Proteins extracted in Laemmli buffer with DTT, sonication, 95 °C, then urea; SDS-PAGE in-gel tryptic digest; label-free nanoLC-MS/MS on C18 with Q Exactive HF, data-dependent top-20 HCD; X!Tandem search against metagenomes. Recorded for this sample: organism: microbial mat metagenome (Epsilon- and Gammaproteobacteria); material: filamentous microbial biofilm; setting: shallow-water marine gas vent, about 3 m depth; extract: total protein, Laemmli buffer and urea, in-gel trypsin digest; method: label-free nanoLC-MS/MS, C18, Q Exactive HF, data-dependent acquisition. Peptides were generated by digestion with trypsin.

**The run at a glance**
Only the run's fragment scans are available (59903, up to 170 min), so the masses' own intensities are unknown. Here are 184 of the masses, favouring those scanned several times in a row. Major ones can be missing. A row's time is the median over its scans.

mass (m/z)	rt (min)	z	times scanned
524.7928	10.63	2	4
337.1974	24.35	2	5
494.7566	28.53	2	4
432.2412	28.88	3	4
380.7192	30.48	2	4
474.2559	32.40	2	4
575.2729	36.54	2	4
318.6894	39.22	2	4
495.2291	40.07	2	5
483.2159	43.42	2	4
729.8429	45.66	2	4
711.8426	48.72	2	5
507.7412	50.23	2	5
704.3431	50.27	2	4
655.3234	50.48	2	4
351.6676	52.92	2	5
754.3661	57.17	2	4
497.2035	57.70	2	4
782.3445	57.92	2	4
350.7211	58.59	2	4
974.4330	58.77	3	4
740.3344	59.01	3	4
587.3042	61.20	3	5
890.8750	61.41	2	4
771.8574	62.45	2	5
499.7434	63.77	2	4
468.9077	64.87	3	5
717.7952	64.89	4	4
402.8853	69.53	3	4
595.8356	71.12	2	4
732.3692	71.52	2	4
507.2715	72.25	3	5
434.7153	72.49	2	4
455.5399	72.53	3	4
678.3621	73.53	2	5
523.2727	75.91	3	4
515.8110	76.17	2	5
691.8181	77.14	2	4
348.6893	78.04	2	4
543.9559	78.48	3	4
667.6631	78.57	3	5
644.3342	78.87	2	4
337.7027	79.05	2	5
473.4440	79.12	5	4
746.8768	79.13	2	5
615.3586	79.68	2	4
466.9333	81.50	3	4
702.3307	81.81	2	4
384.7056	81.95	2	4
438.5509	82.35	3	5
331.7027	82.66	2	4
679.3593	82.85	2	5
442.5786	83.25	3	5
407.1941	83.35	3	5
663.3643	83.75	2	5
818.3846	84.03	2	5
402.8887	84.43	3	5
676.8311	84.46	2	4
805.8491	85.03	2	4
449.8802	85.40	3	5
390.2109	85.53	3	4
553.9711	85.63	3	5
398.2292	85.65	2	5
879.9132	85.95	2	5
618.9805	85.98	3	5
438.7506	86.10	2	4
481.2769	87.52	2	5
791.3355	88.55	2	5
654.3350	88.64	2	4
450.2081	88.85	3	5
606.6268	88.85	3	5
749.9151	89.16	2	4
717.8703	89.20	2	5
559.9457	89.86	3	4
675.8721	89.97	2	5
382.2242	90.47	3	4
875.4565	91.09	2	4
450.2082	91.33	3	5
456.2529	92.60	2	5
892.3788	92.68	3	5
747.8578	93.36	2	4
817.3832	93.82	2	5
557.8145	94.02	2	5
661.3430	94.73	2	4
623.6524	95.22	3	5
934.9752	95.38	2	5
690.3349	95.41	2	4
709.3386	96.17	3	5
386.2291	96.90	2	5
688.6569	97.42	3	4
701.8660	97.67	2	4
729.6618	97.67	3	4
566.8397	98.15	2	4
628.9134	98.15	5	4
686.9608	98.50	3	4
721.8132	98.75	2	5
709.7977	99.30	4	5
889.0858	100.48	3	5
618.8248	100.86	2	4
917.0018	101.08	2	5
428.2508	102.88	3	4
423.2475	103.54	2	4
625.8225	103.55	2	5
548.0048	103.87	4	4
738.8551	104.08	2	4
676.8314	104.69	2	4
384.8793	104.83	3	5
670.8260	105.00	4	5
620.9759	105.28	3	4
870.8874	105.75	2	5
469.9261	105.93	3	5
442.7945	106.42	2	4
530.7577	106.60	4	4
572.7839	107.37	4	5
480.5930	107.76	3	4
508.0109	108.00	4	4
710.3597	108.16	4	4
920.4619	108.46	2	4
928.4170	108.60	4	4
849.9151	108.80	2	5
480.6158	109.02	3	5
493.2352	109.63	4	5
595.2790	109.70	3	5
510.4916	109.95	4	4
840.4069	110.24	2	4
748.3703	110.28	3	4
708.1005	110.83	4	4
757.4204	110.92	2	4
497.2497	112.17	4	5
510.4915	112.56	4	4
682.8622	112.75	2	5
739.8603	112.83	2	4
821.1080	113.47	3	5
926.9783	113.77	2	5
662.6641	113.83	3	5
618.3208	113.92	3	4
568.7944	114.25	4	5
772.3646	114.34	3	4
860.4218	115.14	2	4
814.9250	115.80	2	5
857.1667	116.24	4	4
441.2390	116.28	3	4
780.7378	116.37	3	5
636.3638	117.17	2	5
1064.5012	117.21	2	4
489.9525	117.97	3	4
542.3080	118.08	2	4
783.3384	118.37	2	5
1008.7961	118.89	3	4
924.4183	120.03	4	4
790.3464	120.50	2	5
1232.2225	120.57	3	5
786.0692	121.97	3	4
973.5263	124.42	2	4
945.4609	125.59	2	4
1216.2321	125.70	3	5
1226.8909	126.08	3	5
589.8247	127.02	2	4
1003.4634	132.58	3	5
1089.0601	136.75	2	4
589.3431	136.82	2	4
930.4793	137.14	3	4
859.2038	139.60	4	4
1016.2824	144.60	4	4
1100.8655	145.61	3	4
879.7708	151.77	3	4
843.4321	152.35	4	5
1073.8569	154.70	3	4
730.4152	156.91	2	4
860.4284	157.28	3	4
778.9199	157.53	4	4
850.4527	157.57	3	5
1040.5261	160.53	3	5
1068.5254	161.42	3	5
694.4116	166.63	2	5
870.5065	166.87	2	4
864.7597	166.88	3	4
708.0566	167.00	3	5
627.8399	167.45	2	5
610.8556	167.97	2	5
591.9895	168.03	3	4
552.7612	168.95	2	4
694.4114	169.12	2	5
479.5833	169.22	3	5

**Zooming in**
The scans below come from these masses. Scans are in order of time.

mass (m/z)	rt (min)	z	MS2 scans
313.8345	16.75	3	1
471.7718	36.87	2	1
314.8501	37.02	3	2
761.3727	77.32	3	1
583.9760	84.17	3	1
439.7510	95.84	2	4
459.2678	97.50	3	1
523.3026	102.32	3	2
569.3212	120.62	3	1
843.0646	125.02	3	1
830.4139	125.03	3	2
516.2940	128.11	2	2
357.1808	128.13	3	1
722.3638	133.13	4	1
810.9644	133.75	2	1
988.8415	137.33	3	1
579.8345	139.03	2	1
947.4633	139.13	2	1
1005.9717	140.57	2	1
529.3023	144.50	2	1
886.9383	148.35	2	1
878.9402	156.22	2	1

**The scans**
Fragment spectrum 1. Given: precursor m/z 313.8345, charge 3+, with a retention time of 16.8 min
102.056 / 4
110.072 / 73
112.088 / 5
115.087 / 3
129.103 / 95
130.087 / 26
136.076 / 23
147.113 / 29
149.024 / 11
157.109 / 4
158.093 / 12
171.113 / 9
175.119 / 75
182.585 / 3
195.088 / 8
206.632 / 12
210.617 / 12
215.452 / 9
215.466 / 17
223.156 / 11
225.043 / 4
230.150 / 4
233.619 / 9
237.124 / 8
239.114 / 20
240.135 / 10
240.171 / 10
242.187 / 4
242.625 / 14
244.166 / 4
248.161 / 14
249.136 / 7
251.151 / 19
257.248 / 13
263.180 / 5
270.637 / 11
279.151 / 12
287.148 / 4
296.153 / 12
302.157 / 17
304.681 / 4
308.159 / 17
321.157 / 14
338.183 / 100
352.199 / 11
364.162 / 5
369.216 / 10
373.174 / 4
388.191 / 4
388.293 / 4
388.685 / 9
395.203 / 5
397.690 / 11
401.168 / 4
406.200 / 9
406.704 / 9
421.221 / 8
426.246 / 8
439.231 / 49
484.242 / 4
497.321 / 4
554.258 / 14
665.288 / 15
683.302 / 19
Peptide: KKEDTYR (99%)
Marked peaks: 102.056 (E immonium); 112.088 (R-NH3 immonium); 129.103 (b2(2+)); 136.076 (Y immonium); 157.109 (y1-H2O); 158.093 (y1-NH3); 175.119 (y1); 240.171 (b2-NH3); 242.625 (b4-NH3(2+)); 308.159 (p-NH3(3+)); 321.157 (y2-NH3); 338.183 (y2); 369.216 (b3-NH3); 373.174 (KED internal); 397.690 (y6-NH3(2+)); 406.200 (y6(2+)); 421.221 (y3-H2O); 439.231 (y3); 484.242 (b4-NH3); 554.258 (y4); 665.288 (y5-H2O); 683.302 (y5)

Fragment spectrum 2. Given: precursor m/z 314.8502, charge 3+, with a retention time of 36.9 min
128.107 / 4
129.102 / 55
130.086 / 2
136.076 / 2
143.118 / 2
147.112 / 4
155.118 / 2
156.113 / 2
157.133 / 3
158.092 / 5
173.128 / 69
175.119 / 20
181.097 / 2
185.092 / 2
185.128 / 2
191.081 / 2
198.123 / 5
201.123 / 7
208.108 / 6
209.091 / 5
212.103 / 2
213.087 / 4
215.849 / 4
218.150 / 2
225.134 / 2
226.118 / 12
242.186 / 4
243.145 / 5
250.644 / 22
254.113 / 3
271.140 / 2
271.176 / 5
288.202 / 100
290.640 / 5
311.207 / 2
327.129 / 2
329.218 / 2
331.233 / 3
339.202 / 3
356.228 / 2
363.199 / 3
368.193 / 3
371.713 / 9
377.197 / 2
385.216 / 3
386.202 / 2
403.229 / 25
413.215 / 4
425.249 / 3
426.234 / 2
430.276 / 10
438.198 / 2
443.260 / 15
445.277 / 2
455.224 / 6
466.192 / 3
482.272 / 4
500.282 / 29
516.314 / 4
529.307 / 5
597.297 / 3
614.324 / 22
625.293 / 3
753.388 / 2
Peptide: SLKNPDLR (99%)
Marked peaks: 158.092 (y1-NH3); 173.128 (a2); 175.119 (y1); 185.092 (PD-CO internal); 201.123 (b2); 212.103 (NP internal); 213.087 (PD internal); 242.186 (LK internal); 243.145 (KN internal); 250.644 (y4(2+)); 271.176 (y2-NH3); 288.202 (y2); 311.207 (b3-H2O); 327.129 (NPD internal); 329.218 (b3); 356.228 (LKN internal); 363.199 (y6-NH3(2+)); 371.713 (y6(2+)); 385.216 (y3-H2O); 386.202 (y3-NH3); 403.229 (y3); 425.249 (b4-H2O); 426.234 (b4-NH3); 443.260 (b4); 455.224 (KNPD internal); 482.272 (y4-H2O); 500.282 (y4); 597.297 (y5-NH3); 614.324 (y5)

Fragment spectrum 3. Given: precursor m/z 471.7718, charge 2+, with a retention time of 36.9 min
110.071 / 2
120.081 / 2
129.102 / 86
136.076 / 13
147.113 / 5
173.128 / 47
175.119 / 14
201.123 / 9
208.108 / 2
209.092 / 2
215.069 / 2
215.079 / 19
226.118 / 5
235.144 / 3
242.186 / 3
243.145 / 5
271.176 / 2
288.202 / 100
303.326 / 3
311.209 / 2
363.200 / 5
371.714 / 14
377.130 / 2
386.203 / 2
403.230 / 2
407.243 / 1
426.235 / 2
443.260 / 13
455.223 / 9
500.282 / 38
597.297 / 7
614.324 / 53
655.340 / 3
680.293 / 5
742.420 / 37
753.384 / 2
The same neutral mass as scan 2, at another charge and at about the same time. Shared peaks include scan 2's b2, b4, y1, y2, y3, y4, y5 and y6(2+).
Peptide: SLKNPDLR (99%)
Marked peaks: 173.128 (a2); 175.119 (y1); 201.123 (b2); 242.186 (LK internal); 243.145 (KN internal); 271.176 (y2-NH3); 288.202 (y2); 311.209 (b3-H2O); 363.200 (y6-NH3(2+)); 371.714 (y6(2+)); 386.203 (y3-NH3); 403.230 (y3); 426.235 (b4-NH3); 443.260 (b4); 455.223 (KNPD internal); 500.282 (y4); 597.297 (y5-NH3); 614.324 (y5); 655.340 (b6); 742.420 (y6)

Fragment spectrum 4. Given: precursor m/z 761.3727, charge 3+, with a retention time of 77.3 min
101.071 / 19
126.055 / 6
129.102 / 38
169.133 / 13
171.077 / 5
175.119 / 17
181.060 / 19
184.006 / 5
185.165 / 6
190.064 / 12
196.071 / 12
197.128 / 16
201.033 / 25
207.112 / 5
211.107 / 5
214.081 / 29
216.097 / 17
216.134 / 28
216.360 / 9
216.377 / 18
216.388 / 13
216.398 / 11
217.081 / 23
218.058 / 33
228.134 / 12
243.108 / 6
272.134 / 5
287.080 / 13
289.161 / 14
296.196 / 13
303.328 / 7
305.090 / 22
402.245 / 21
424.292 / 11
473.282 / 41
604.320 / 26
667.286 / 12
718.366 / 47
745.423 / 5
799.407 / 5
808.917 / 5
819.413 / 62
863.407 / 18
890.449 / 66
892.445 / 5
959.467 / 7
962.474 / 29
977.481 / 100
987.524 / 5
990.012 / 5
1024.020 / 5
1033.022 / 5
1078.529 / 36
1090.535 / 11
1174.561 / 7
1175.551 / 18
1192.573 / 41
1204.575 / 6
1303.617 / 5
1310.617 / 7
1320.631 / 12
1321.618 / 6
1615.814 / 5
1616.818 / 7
Peptide: no peptide assigned

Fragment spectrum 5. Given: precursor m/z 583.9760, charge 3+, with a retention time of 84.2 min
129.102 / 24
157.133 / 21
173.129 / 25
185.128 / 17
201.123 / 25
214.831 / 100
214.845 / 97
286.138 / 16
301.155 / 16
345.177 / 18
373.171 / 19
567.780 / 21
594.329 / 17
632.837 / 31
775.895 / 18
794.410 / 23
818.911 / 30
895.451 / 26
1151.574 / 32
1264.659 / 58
Peptide: ISDGILQQTAEQYRK (99%)
Marked peaks: 129.102 (y1-H2O); 173.129 (a2); 201.123 (b2); 286.138 (DGI internal); 345.177 (a4); 373.171 (b4); 567.780 (y9-NH3(2+)); 594.329 (y4); 632.837 (y10(2+)); 794.410 (y6); 818.911 (y14(2+)); 895.451 (y7); 1151.574 (y9); 1264.659 (y10)

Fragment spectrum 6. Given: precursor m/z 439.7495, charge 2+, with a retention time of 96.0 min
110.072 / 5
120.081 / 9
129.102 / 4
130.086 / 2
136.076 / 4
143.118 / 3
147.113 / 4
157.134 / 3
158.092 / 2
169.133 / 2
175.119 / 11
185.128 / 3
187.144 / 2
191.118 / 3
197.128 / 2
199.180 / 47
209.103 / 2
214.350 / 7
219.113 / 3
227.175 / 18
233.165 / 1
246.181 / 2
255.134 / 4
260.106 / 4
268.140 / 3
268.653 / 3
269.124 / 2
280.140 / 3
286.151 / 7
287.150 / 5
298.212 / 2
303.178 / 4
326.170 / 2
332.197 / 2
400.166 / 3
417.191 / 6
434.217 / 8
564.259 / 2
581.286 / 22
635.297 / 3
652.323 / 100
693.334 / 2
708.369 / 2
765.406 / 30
Peptide: ILAFMQR (99%)
Marked peaks: 120.081 (F immonium); 157.134 (LA-CO internal); 158.092 (y1-NH3); 175.119 (y1); 185.128 (LA internal); 191.118 (AF-CO internal); 199.180 (a2); 219.113 (AF internal); 227.175 (b2); 260.106 (MQ internal); 286.151 (y2-NH3); 298.212 (b3); 303.178 (y2); 332.197 (LAF internal); 417.191 (y3-NH3); 434.217 (y3); 564.259 (y4-NH3); 581.286 (y4); 635.297 (y5-NH3); 652.323 (y5); 765.406 (y6)

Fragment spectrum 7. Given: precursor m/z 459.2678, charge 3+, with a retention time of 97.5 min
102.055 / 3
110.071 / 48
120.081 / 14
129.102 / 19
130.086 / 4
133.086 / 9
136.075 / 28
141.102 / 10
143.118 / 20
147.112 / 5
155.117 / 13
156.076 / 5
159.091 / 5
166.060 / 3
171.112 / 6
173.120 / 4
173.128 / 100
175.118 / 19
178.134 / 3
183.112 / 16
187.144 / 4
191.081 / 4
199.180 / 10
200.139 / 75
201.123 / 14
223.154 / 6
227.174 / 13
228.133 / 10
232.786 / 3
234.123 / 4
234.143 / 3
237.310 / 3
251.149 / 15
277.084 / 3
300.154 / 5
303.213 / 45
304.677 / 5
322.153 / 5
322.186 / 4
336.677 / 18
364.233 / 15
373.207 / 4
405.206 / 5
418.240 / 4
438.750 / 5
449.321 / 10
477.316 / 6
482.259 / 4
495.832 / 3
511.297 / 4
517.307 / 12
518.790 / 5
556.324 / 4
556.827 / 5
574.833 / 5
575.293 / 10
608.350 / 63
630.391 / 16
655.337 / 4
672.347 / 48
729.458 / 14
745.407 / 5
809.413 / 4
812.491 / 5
Peptide: NILLLHPGPVM[+15.9949]R (95%)
Marked peaks: 110.071 (H immonium); 175.118 (y1); 200.139 (a2); 228.133 (b2); 304.677 (y6-CH4SO(2+)); 322.153 (y2); 336.677 (y6(2+)); 364.233 (LLH internal); 373.207 (y7-CH4SO(2+)); 405.206 (y7(2+)); 477.316 (LLLH internal); 511.297 (y5-CH4SO); 574.833 (y10(2+)); 575.293 (y5); 608.350 (y6-CH4SO); 672.347 (y6); 745.407 (y7-CH4SO); 809.413 (y7)

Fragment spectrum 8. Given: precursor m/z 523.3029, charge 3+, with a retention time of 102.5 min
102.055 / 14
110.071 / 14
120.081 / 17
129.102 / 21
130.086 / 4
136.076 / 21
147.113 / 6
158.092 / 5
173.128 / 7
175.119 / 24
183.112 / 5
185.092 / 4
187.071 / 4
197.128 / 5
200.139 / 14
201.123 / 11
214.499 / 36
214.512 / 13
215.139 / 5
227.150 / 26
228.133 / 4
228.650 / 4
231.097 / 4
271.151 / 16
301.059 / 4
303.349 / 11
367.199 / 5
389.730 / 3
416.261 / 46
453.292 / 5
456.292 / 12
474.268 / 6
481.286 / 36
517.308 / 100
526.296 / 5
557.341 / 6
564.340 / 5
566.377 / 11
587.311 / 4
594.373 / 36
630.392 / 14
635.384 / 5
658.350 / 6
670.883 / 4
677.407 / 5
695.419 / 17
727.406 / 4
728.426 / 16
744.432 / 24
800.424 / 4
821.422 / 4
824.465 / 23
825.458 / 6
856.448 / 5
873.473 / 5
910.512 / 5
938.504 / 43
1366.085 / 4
Peptide: RNPILTENITGLAR (99%)
Marked peaks: 102.055 (E immonium); 158.092 (y1-NH3); 175.119 (y1); 197.128 (LT-H2O internal); 200.139 (NI-CO internal); 215.139 (LT internal); 228.133 (NI internal); 231.097 (TE internal); 271.151 (b2); 416.261 (y4); 453.292 (a4); 481.286 (b4); 517.308 (y5); 526.296 (b9(2+)); 566.377 (a5); 594.373 (b5); 630.392 (y6); 677.407 (b6-H2O); 695.419 (b6); 727.406 (y7-NH3); 744.432 (y7); 824.465 (b7); 856.448 (y8-NH3); 873.473 (y8); 910.512 (a8); 938.504 (b8)

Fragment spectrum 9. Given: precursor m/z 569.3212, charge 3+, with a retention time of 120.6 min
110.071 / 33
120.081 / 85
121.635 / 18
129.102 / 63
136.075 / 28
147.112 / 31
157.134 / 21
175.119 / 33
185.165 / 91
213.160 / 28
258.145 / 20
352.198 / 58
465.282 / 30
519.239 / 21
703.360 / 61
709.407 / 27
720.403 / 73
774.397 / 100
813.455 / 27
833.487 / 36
Peptide: LTHIPTGIVAAIQDEK (90%); or LTHLPTGIVAAIQDEK (10%)
I/L variants: identical fragment masses.
Marked peaks, assuming the first: 110.071 (H immonium); 129.102 (y1-H2O); 147.112 (y1); 185.165 (IV-CO internal); 213.160 (IV internal); 258.145 (y2-H2O); 352.198 (b3); 465.282 (b4); 519.239 (y4); 703.360 (y6); 720.403 (b7); 774.397 (y7); 833.487 (b8)

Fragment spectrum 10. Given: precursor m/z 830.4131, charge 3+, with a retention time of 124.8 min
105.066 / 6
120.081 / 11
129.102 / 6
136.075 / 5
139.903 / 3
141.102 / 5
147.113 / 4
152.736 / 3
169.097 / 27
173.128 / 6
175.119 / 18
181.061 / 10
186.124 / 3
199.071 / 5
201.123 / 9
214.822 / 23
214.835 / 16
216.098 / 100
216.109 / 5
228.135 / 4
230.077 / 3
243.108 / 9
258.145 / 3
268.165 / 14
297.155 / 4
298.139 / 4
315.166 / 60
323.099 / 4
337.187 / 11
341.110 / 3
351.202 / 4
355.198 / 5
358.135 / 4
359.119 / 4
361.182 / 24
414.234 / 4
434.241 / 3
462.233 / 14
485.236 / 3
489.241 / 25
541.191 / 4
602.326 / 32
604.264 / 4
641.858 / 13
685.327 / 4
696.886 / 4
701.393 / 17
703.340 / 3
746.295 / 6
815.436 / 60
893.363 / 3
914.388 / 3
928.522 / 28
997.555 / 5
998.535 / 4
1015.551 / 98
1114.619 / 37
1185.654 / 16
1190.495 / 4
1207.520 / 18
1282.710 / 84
Peptide: SQVFSTAEDNQPAVSINVLQGER (99%)
Marked peaks: 120.081 (F immonium); 141.102 (PA-CO internal); 169.097 (PA internal); 173.128 (SI-CO internal); 175.119 (y1); 199.071 (b2-NH3); 201.123 (SI internal); 216.098 (b2); 228.135 (QV internal); 230.077 (DN internal); 243.108 (NQ internal); 258.145 (AVS internal); 268.165 (PAV internal); 297.155 (b3-H2O); 298.139 (b3-NH3); 315.166 (b3); 341.110 (EDN-H2O internal); 351.202 (y6(2+)); 355.198 (PAVS internal); 358.135 (DNQ internal); 359.119 (EDN internal); 361.182 (y3); 414.234 (VSIN internal); 434.241 (a4); 462.233 (b4); 489.241 (y4); 602.326 (y5); 641.858 (y12(2+)); 696.886 (y13-H2O(2+)); 701.393 (y6); 703.340 (b7-H2O); 815.436 (y7); 928.522 (y8); 1015.551 (y9); 1114.619 (y10); 1185.654 (y11); 1190.495 (b11-NH3); 1207.520 (b11); 1282.710 (y12)

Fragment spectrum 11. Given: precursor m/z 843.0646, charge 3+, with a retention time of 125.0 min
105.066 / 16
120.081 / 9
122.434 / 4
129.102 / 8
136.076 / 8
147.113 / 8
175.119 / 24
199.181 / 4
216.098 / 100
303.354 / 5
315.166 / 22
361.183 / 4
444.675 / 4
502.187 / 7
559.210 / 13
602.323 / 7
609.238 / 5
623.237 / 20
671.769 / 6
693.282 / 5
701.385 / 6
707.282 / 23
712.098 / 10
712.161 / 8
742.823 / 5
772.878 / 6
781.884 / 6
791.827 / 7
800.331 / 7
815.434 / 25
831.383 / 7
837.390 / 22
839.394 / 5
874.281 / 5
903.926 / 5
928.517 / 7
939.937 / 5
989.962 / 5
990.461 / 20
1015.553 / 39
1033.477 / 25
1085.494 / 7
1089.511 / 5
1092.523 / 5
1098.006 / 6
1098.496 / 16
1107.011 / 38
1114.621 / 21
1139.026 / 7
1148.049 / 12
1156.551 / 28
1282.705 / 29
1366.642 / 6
Against scan 10, this peptide measures about 37.95 Da heavier. Recurring here: that scan's y3, y5, y6, y7, y8, y9, y10 and y12.
Peptide: SQVFSTAEDNQPAVSINVLQGER with a potassium ion in place of a proton (+37.956 Da) (unlocalised) (90%)
Marked peaks: 120.081 (F immonium); 175.119 (y1); 216.098 (b2); 315.166 (b3); 361.183 (y3); 602.323 (y5); 701.385 (y6); 815.434 (y7); 837.390 (p-NH3(3+)); 839.394 (y15(2+)); 903.926 (y16(2+)); 928.517 (y8); 989.962 (y18(2+)); 1015.553 (y9); 1033.477 (y19(2+)); 1098.006 (y20-H2O(2+)); 1098.496 (y20-NH3(2+)); 1107.011 (y20(2+)); 1114.621 (y10); 1148.049 (y21-NH3(2+)); 1156.551 (y21(2+)); 1282.705 (y12)

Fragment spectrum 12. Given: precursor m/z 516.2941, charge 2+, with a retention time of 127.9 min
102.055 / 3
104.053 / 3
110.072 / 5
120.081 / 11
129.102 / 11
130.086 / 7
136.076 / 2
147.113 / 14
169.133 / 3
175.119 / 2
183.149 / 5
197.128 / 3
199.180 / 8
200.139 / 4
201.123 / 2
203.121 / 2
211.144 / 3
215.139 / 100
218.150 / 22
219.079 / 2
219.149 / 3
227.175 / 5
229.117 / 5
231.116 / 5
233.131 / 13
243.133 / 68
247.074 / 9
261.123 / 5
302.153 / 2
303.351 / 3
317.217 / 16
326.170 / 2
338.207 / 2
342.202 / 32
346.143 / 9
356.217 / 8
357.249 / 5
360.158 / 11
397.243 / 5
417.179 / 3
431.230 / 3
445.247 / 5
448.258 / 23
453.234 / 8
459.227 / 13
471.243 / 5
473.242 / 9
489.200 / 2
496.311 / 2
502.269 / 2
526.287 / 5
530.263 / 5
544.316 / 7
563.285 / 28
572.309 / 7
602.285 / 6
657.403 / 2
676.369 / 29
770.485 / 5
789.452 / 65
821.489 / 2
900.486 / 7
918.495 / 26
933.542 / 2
Peptide: IELLDMVAK (99%)
Marked peaks: 102.055 (E immonium); 104.053 (M immonium); 129.102 (y1-H2O); 130.086 (y1-NH3); 147.113 (y1); 199.180 (LL-CO internal); 200.139 (y2-H2O); 201.123 (y2-NH3); 203.121 (MV-CO internal); 215.139 (a2); 218.150 (y2); 219.079 (DM-CO internal); 227.175 (LL internal); 229.117 (LD internal); 231.116 (MV internal); 243.133 (b2); 247.074 (DM internal); 302.153 (MVA internal); 317.217 (y3); 338.207 (b3-H2O); 342.202 (LLD internal); 346.143 (DMV internal); 356.217 (b3); 360.158 (LDM internal); 417.179 (DMVA internal); 431.230 (y4-NH3); 448.258 (y4); 459.227 (LDMV internal); 471.243 (ELLD internal); 473.242 (LLDM internal); 563.285 (y5); 676.369 (y6); 789.452 (y7); 900.486 (y8-H2O); 918.495 (y8)

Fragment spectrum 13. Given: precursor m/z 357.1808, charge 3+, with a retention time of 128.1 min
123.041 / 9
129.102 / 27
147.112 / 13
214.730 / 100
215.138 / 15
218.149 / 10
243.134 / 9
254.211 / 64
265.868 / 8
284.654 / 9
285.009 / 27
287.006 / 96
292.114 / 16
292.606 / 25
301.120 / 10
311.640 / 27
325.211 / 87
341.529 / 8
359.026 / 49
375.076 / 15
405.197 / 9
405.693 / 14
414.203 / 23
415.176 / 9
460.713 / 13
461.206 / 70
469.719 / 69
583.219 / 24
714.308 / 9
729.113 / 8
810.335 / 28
Relative to scan 12, the neutral mass is about 37.95 Da heavier. Shared peaks include scan 12's b2, y1 and y2. Shifted by that mass: scan 12's y6 to 714.308.
Peptide: IELLDMVAK and a calcium ion in place of two protons (+37.947 Da), position not fixed by the fragments (90%)
Marked peaks: 129.102 (y1-H2O); 147.112 (y1); 215.138 (a2); 218.149 (y2); 243.134 (b2); 292.114 (y5-H2O(2+)); 292.606 (y5-NH3(2+)); 301.120 (y5(2+)); 405.197 (y7-H2O(2+)); 405.693 (y7-NH3(2+)); 414.203 (y7(2+)); 469.719 (y8-H2O(2+)); 583.219 (y5-H2O); 714.308 (y6)

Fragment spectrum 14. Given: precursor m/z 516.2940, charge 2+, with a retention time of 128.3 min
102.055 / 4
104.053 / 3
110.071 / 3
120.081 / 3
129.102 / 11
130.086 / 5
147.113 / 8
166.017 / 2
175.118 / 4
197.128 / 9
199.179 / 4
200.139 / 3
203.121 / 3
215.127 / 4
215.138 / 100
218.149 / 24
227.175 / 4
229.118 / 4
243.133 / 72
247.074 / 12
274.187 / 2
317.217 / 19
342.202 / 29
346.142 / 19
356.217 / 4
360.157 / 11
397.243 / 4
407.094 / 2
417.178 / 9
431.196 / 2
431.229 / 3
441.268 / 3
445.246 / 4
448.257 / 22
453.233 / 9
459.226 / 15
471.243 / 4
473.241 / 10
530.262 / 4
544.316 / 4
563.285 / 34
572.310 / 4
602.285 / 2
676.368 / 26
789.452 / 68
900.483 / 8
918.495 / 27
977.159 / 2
Same precursor as scan 12 and at about the same time. The peaks in common include scan 12's y1, y2, y3, y4, y5, y6, y7 and y8.
Peptide: IELLDMVAK (99%)
Marked peaks: 102.055 (E immonium); 104.053 (M immonium); 129.102 (y1-H2O); 130.086 (y1-NH3); 147.113 (y1); 199.179 (LL-CO internal); 200.139 (y2-H2O); 215.138 (a2); 218.149 (y2); 227.175 (LL internal); 229.118 (LD internal); 243.133 (b2); 247.074 (DM internal); 317.217 (y3); 342.202 (LLD internal); 346.142 (DMV internal); 356.217 (b3); 360.157 (LDM internal); 417.178 (DMVA internal); 431.229 (y4-NH3); 448.257 (y4); 459.226 (LDMV internal); 471.243 (ELLD internal); 473.241 (LLDM internal); 563.285 (y5); 676.368 (y6); 789.452 (y7); 900.483 (y8-H2O); 918.495 (y8)

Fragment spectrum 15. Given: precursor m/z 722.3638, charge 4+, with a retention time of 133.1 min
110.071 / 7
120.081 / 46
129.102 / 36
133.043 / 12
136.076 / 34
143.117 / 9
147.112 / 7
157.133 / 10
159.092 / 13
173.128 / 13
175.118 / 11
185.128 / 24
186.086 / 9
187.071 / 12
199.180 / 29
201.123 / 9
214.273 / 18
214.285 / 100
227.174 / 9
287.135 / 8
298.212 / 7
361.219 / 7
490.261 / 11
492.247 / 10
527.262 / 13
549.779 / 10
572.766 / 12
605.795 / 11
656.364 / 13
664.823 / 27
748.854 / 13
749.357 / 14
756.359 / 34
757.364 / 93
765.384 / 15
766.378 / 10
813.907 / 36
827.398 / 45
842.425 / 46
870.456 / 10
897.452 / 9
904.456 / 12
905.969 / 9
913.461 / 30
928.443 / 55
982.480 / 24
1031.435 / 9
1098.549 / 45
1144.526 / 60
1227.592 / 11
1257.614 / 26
Peptide: no peptide assigned

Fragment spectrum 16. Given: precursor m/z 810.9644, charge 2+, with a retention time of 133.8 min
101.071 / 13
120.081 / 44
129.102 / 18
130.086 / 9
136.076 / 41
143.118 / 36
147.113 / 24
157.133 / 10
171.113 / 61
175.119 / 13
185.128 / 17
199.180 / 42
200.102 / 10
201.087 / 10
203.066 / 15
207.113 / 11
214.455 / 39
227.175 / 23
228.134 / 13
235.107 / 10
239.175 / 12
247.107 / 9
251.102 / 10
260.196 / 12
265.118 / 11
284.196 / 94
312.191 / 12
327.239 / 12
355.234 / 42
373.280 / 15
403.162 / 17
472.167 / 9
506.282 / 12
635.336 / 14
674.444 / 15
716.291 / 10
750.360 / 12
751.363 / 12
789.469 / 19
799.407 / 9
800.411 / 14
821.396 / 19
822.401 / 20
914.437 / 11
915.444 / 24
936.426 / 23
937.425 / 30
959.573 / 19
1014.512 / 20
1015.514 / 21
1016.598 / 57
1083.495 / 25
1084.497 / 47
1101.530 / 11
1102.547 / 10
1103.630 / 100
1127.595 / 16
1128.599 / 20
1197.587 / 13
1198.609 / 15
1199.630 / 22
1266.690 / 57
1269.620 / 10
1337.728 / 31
Peptide: AVLAYSGGLDTSIILK (99%)
Marked peaks: 129.102 (y1-H2O); 130.086 (y1-NH3); 136.076 (Y immonium); 143.118 (a2); 147.113 (y1); 157.133 (LA-CO internal); 171.113 (b2); 185.128 (LA internal); 199.180 (II-CO internal); 207.113 (AY-CO internal); 227.175 (II internal); 228.134 (GGL internal); 235.107 (AY internal); 251.102 (YS internal); 260.196 (y2); 284.196 (b3); 327.239 (a4); 355.234 (b4); 373.280 (y3); 674.444 (y6); 789.469 (y7); 959.573 (y9); 1016.598 (y10); 1103.630 (y11); 1266.690 (y12); 1337.728 (y13)

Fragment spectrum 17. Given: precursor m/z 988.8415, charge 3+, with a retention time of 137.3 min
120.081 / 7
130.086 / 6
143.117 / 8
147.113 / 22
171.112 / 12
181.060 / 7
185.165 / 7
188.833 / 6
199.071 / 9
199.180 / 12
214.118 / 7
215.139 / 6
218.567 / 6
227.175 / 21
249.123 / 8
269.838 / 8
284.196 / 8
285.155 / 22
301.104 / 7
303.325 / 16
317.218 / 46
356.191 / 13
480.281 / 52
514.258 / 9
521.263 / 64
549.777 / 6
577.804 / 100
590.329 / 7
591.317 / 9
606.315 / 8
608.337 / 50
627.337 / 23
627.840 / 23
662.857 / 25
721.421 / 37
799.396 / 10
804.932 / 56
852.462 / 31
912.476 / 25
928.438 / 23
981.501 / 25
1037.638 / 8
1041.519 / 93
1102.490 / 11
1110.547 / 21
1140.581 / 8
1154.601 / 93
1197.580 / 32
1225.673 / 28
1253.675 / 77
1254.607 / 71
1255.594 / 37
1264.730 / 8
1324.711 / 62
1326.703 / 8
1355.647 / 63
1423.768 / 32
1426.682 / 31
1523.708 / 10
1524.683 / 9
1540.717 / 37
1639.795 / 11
Peptide: IIADRDDIELVAVNATGSEEMIQYGLK selected as M+1 (99%)
Marked peaks: 130.086 (y1-NH3); 143.117 (VA-CO internal); 147.113 (y1); 171.112 (VA internal); 199.180 (a2); 214.118 (VN internal); 227.175 (b2); 284.196 (LVA internal); 285.155 (AVN internal); 317.218 (y3); 356.191 (AVNA internal); 480.281 (y4); 521.263 (b9(2+)); 577.804 (b10(2+)); 591.317 (y5-NH3); 608.337 (y5); 627.337 (b11(2+)); 627.840 (b11(2+) 13C); 662.857 (b12(2+)); 721.421 (y6); 799.396 (b7); 804.932 (b15(2+)); 852.462 (y7); 912.476 (b8); 981.501 (y8); 1041.519 (b9); 1110.547 (y9); 1140.581 (y21(2+)); 1154.601 (b10); 1197.580 (y10); 1225.673 (a11); 1253.675 (b11); 1254.607 (y11); 1324.711 (b12); 1355.647 (y12); 1423.768 (b13); 1426.682 (y13); 1523.708 (y14-NH3); 1540.717 (y14); 1639.795 (y15)

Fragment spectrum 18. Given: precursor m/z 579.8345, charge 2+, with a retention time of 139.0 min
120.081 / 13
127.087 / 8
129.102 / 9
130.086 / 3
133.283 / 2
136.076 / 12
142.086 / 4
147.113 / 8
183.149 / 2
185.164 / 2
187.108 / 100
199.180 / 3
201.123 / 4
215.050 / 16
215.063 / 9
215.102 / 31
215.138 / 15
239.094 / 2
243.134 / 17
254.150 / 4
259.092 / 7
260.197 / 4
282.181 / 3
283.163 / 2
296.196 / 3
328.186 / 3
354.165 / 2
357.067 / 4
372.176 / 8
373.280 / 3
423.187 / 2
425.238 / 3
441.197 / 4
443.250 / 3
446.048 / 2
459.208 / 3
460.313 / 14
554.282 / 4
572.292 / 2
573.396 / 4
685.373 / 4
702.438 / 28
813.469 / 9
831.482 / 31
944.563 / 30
Peptide: DVLEEISLLK (99%)
Marked peaks: 129.102 (y1-H2O); 130.086 (y1-NH3); 147.113 (y1); 187.108 (a2); 201.123 (IS internal); 215.102 (b2); 215.138 (LE-CO internal); 243.134 (LE internal); 259.092 (EE internal); 260.197 (y2); 328.186 (b3); 354.165 (LEE-H2O internal); 372.176 (LEE internal); 373.280 (y3); 443.250 (EISL internal); 459.208 (EEIS internal); 460.313 (y4); 573.396 (y5); 702.438 (y6); 813.469 (y7-H2O); 831.482 (y7); 944.563 (y8)

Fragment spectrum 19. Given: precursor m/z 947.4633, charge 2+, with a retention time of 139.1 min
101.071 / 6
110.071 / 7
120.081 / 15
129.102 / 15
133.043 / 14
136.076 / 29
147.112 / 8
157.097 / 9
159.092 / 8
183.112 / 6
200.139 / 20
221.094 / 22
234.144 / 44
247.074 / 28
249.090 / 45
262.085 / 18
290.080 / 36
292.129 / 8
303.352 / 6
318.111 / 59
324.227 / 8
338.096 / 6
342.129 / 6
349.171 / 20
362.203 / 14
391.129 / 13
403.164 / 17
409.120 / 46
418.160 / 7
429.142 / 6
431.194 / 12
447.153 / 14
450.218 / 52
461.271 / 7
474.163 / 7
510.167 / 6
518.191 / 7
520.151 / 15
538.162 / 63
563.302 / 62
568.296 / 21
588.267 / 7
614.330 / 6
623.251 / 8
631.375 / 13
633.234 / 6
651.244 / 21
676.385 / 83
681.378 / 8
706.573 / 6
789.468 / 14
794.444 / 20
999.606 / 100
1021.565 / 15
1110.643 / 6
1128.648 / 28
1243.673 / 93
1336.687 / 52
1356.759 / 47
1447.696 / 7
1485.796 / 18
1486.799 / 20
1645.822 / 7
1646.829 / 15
Peptide: no reliable match

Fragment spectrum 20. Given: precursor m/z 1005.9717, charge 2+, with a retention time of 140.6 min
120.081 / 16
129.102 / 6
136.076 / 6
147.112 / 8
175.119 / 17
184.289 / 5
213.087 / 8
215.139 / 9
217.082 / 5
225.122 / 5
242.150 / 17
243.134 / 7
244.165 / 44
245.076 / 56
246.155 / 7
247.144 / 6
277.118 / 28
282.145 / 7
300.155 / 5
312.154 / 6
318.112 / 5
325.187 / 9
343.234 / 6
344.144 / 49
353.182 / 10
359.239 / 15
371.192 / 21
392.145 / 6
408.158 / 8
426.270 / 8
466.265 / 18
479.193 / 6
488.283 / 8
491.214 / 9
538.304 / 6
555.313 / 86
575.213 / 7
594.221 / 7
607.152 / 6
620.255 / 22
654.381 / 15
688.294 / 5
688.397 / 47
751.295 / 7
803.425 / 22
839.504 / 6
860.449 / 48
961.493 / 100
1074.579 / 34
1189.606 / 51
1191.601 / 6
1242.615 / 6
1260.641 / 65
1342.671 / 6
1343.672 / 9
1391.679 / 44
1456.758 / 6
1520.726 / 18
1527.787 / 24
Peptide: DEVFEMADITGDSLELAR (99%)
Marked peaks: 120.081 (F immonium); 175.119 (y1); 215.139 (IT internal); 217.082 (a2); 225.122 (LE-H2O internal); 243.134 (LE internal); 245.076 (b2); 246.155 (y2); 247.144 (VF internal); 277.118 (FE internal); 300.155 (ADI internal); 318.112 (MAD internal); 344.144 (b3); 359.239 (y3); 408.158 (FEM internal); 479.193 (FEMA internal); 488.283 (y4); 491.214 (b4); 620.255 (b5); 688.397 (y6); 751.295 (b6); 803.425 (y7); 860.449 (y8); 961.493 (y9); 1074.579 (y10); 1189.606 (y11); 1260.641 (y12); 1391.679 (y13); 1520.726 (y14)

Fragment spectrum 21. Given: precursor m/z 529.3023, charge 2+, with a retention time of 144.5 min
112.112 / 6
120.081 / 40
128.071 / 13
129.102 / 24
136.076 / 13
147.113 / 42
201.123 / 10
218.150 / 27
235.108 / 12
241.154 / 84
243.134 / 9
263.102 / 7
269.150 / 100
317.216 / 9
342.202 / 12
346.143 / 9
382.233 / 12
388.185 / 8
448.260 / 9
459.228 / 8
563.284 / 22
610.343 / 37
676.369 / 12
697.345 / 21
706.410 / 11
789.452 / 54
Against scan 12, this peptide measures about 26.02 Da heavier. Recurring here: scan 12's y1, y2, y3, y4, y5, y6 and y7. Moved by the same mass: scan 12's b2 to 269.150, b3 to 382.233.
Peptide: [+26.0157]-IELLDMVAK (90%)
Marked peaks: 112.112 (a1); 129.102 (y1-H2O); 147.113 (y1); 201.123 (y2-NH3); 218.150 (y2); 241.154 (a2); 243.134 (EL internal); 269.150 (b2); 317.216 (y3); 342.202 (LLD internal); 346.143 (DMV internal); 382.233 (b3); 448.260 (y4); 459.228 (LDMV internal); 563.284 (y5); 610.343 (b5); 676.369 (y6); 789.452 (y7)

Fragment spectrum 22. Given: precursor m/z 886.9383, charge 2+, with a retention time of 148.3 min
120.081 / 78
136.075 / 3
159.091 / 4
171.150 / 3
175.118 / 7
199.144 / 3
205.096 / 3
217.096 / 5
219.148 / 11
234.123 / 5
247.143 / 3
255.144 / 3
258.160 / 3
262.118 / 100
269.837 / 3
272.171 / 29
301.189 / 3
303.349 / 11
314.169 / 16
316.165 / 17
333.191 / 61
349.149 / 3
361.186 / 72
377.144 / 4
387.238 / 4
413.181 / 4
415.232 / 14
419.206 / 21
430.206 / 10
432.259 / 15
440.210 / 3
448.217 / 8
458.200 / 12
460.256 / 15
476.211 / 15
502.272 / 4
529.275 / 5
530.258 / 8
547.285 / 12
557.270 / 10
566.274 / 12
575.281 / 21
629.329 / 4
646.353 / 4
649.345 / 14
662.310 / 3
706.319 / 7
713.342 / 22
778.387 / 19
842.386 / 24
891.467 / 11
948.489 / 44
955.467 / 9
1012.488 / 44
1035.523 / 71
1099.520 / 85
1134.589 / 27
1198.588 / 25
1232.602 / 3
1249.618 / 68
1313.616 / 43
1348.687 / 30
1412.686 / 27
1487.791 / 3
Peptide: GGFVVDVSGLEFFM[+15.9949]PR (99%)
Marked peaks: 120.081 (F immonium); 171.150 (VV-CO internal); 175.118 (y1); 199.144 (VV internal); 205.096 (GF internal); 219.148 (FV-CO internal); 234.123 (a3); 247.143 (FV internal); 255.144 (y2-NH3); 262.118 (b3); 272.171 (y2); 314.169 (VVD internal); 333.191 (a4); 361.186 (b4); 419.206 (y3); 432.259 (a5); 460.256 (b5); 502.272 (y4-CH4SO); 547.285 (a6); 557.270 (b6-H2O); 566.274 (y4); 575.281 (b6); 649.345 (y5-CH4SO); 713.342 (y5); 778.387 (y6-CH4SO); 842.386 (y6); 891.467 (y7-CH4SO); 948.489 (y8-CH4SO); 955.467 (y7); 1012.488 (y8); 1035.523 (y9-CH4SO); 1099.520 (y9); 1134.589 (y10-CH4SO); 1198.588 (y10); 1249.618 (y11-CH4SO); 1313.616 (y11); 1348.687 (y12-CH4SO); 1412.686 (y12)

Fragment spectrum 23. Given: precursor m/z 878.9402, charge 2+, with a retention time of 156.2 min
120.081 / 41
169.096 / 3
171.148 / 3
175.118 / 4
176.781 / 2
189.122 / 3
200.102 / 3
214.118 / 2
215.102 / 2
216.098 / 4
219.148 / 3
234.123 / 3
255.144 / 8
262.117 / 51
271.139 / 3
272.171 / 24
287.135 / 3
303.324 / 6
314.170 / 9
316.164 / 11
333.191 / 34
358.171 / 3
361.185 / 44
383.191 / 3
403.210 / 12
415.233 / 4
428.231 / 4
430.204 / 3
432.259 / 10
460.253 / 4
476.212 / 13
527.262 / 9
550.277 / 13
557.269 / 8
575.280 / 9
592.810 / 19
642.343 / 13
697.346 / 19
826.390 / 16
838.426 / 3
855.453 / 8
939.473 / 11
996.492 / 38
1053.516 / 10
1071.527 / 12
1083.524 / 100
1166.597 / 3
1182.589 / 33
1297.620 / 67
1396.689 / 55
Against scan 22, this peptide measures about 16.00 Da lighter. Shared peaks include scan 22's b3, b4, b5, b6, y1 and y2. Moved by the same mass: scan 22's y3 to 403.210, y4 to 550.277, y5 to 697.346, y6 to 826.390, y7 to 939.473.
Peptide: GGFVVDVSGLEFFMPR (99%)
Marked peaks: 120.081 (F immonium); 175.118 (y1); 215.102 (VD internal); 234.123 (a3); 255.144 (y2-NH3); 262.117 (b3); 272.171 (y2); 314.170 (VVD internal); 333.191 (a4); 361.185 (b4); 403.210 (y3); 432.259 (a5); 460.253 (b5); 550.277 (y4); 557.269 (b6-H2O); 575.280 (b6); 697.346 (y5); 826.390 (y6); 939.473 (y7); 996.492 (y8); 1083.524 (y9); 1182.589 (y10); 1297.620 (y11); 1396.689 (y12)

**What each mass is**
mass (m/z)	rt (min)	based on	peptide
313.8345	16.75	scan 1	KKEDTYR
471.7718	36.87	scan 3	SLKNPDLR
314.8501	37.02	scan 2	SLKNPDLR
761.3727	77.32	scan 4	unknown
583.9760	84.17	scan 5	ISDGILQQTAEQYRK
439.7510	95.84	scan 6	ILAFMQR
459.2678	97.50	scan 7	NILLLHPGPVM[+15.9949]R
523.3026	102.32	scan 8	RNPILTENITGLAR
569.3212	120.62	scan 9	LTHIPTGIVAAIQDEK
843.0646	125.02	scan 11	SQVFSTAEDNQPAVSINVLQGER + a potassium ion in place of a proton (+37.956 Da) (site open)
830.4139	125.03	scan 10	SQVFSTAEDNQPAVSINVLQGER
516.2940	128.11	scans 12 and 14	IELLDMVAK
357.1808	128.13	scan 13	IELLDMVAK with a calcium ion in place of two protons (+37.947 Da) (unlocalised)
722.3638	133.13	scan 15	unknown
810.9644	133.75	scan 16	AVLAYSGGLDTSIILK
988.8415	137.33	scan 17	IIADRDDIELVAVNATGSEEMIQYGLK selected as M+1
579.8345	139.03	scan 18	DVLEEISLLK
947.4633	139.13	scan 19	unknown
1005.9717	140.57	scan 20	DEVFEMADITGDSLELAR
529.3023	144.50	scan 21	[+26.0157]-IELLDMVAK
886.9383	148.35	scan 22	GGFVVDVSGLEFFM[+15.9949]PR
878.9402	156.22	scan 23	GGFVVDVSGLEFFMPR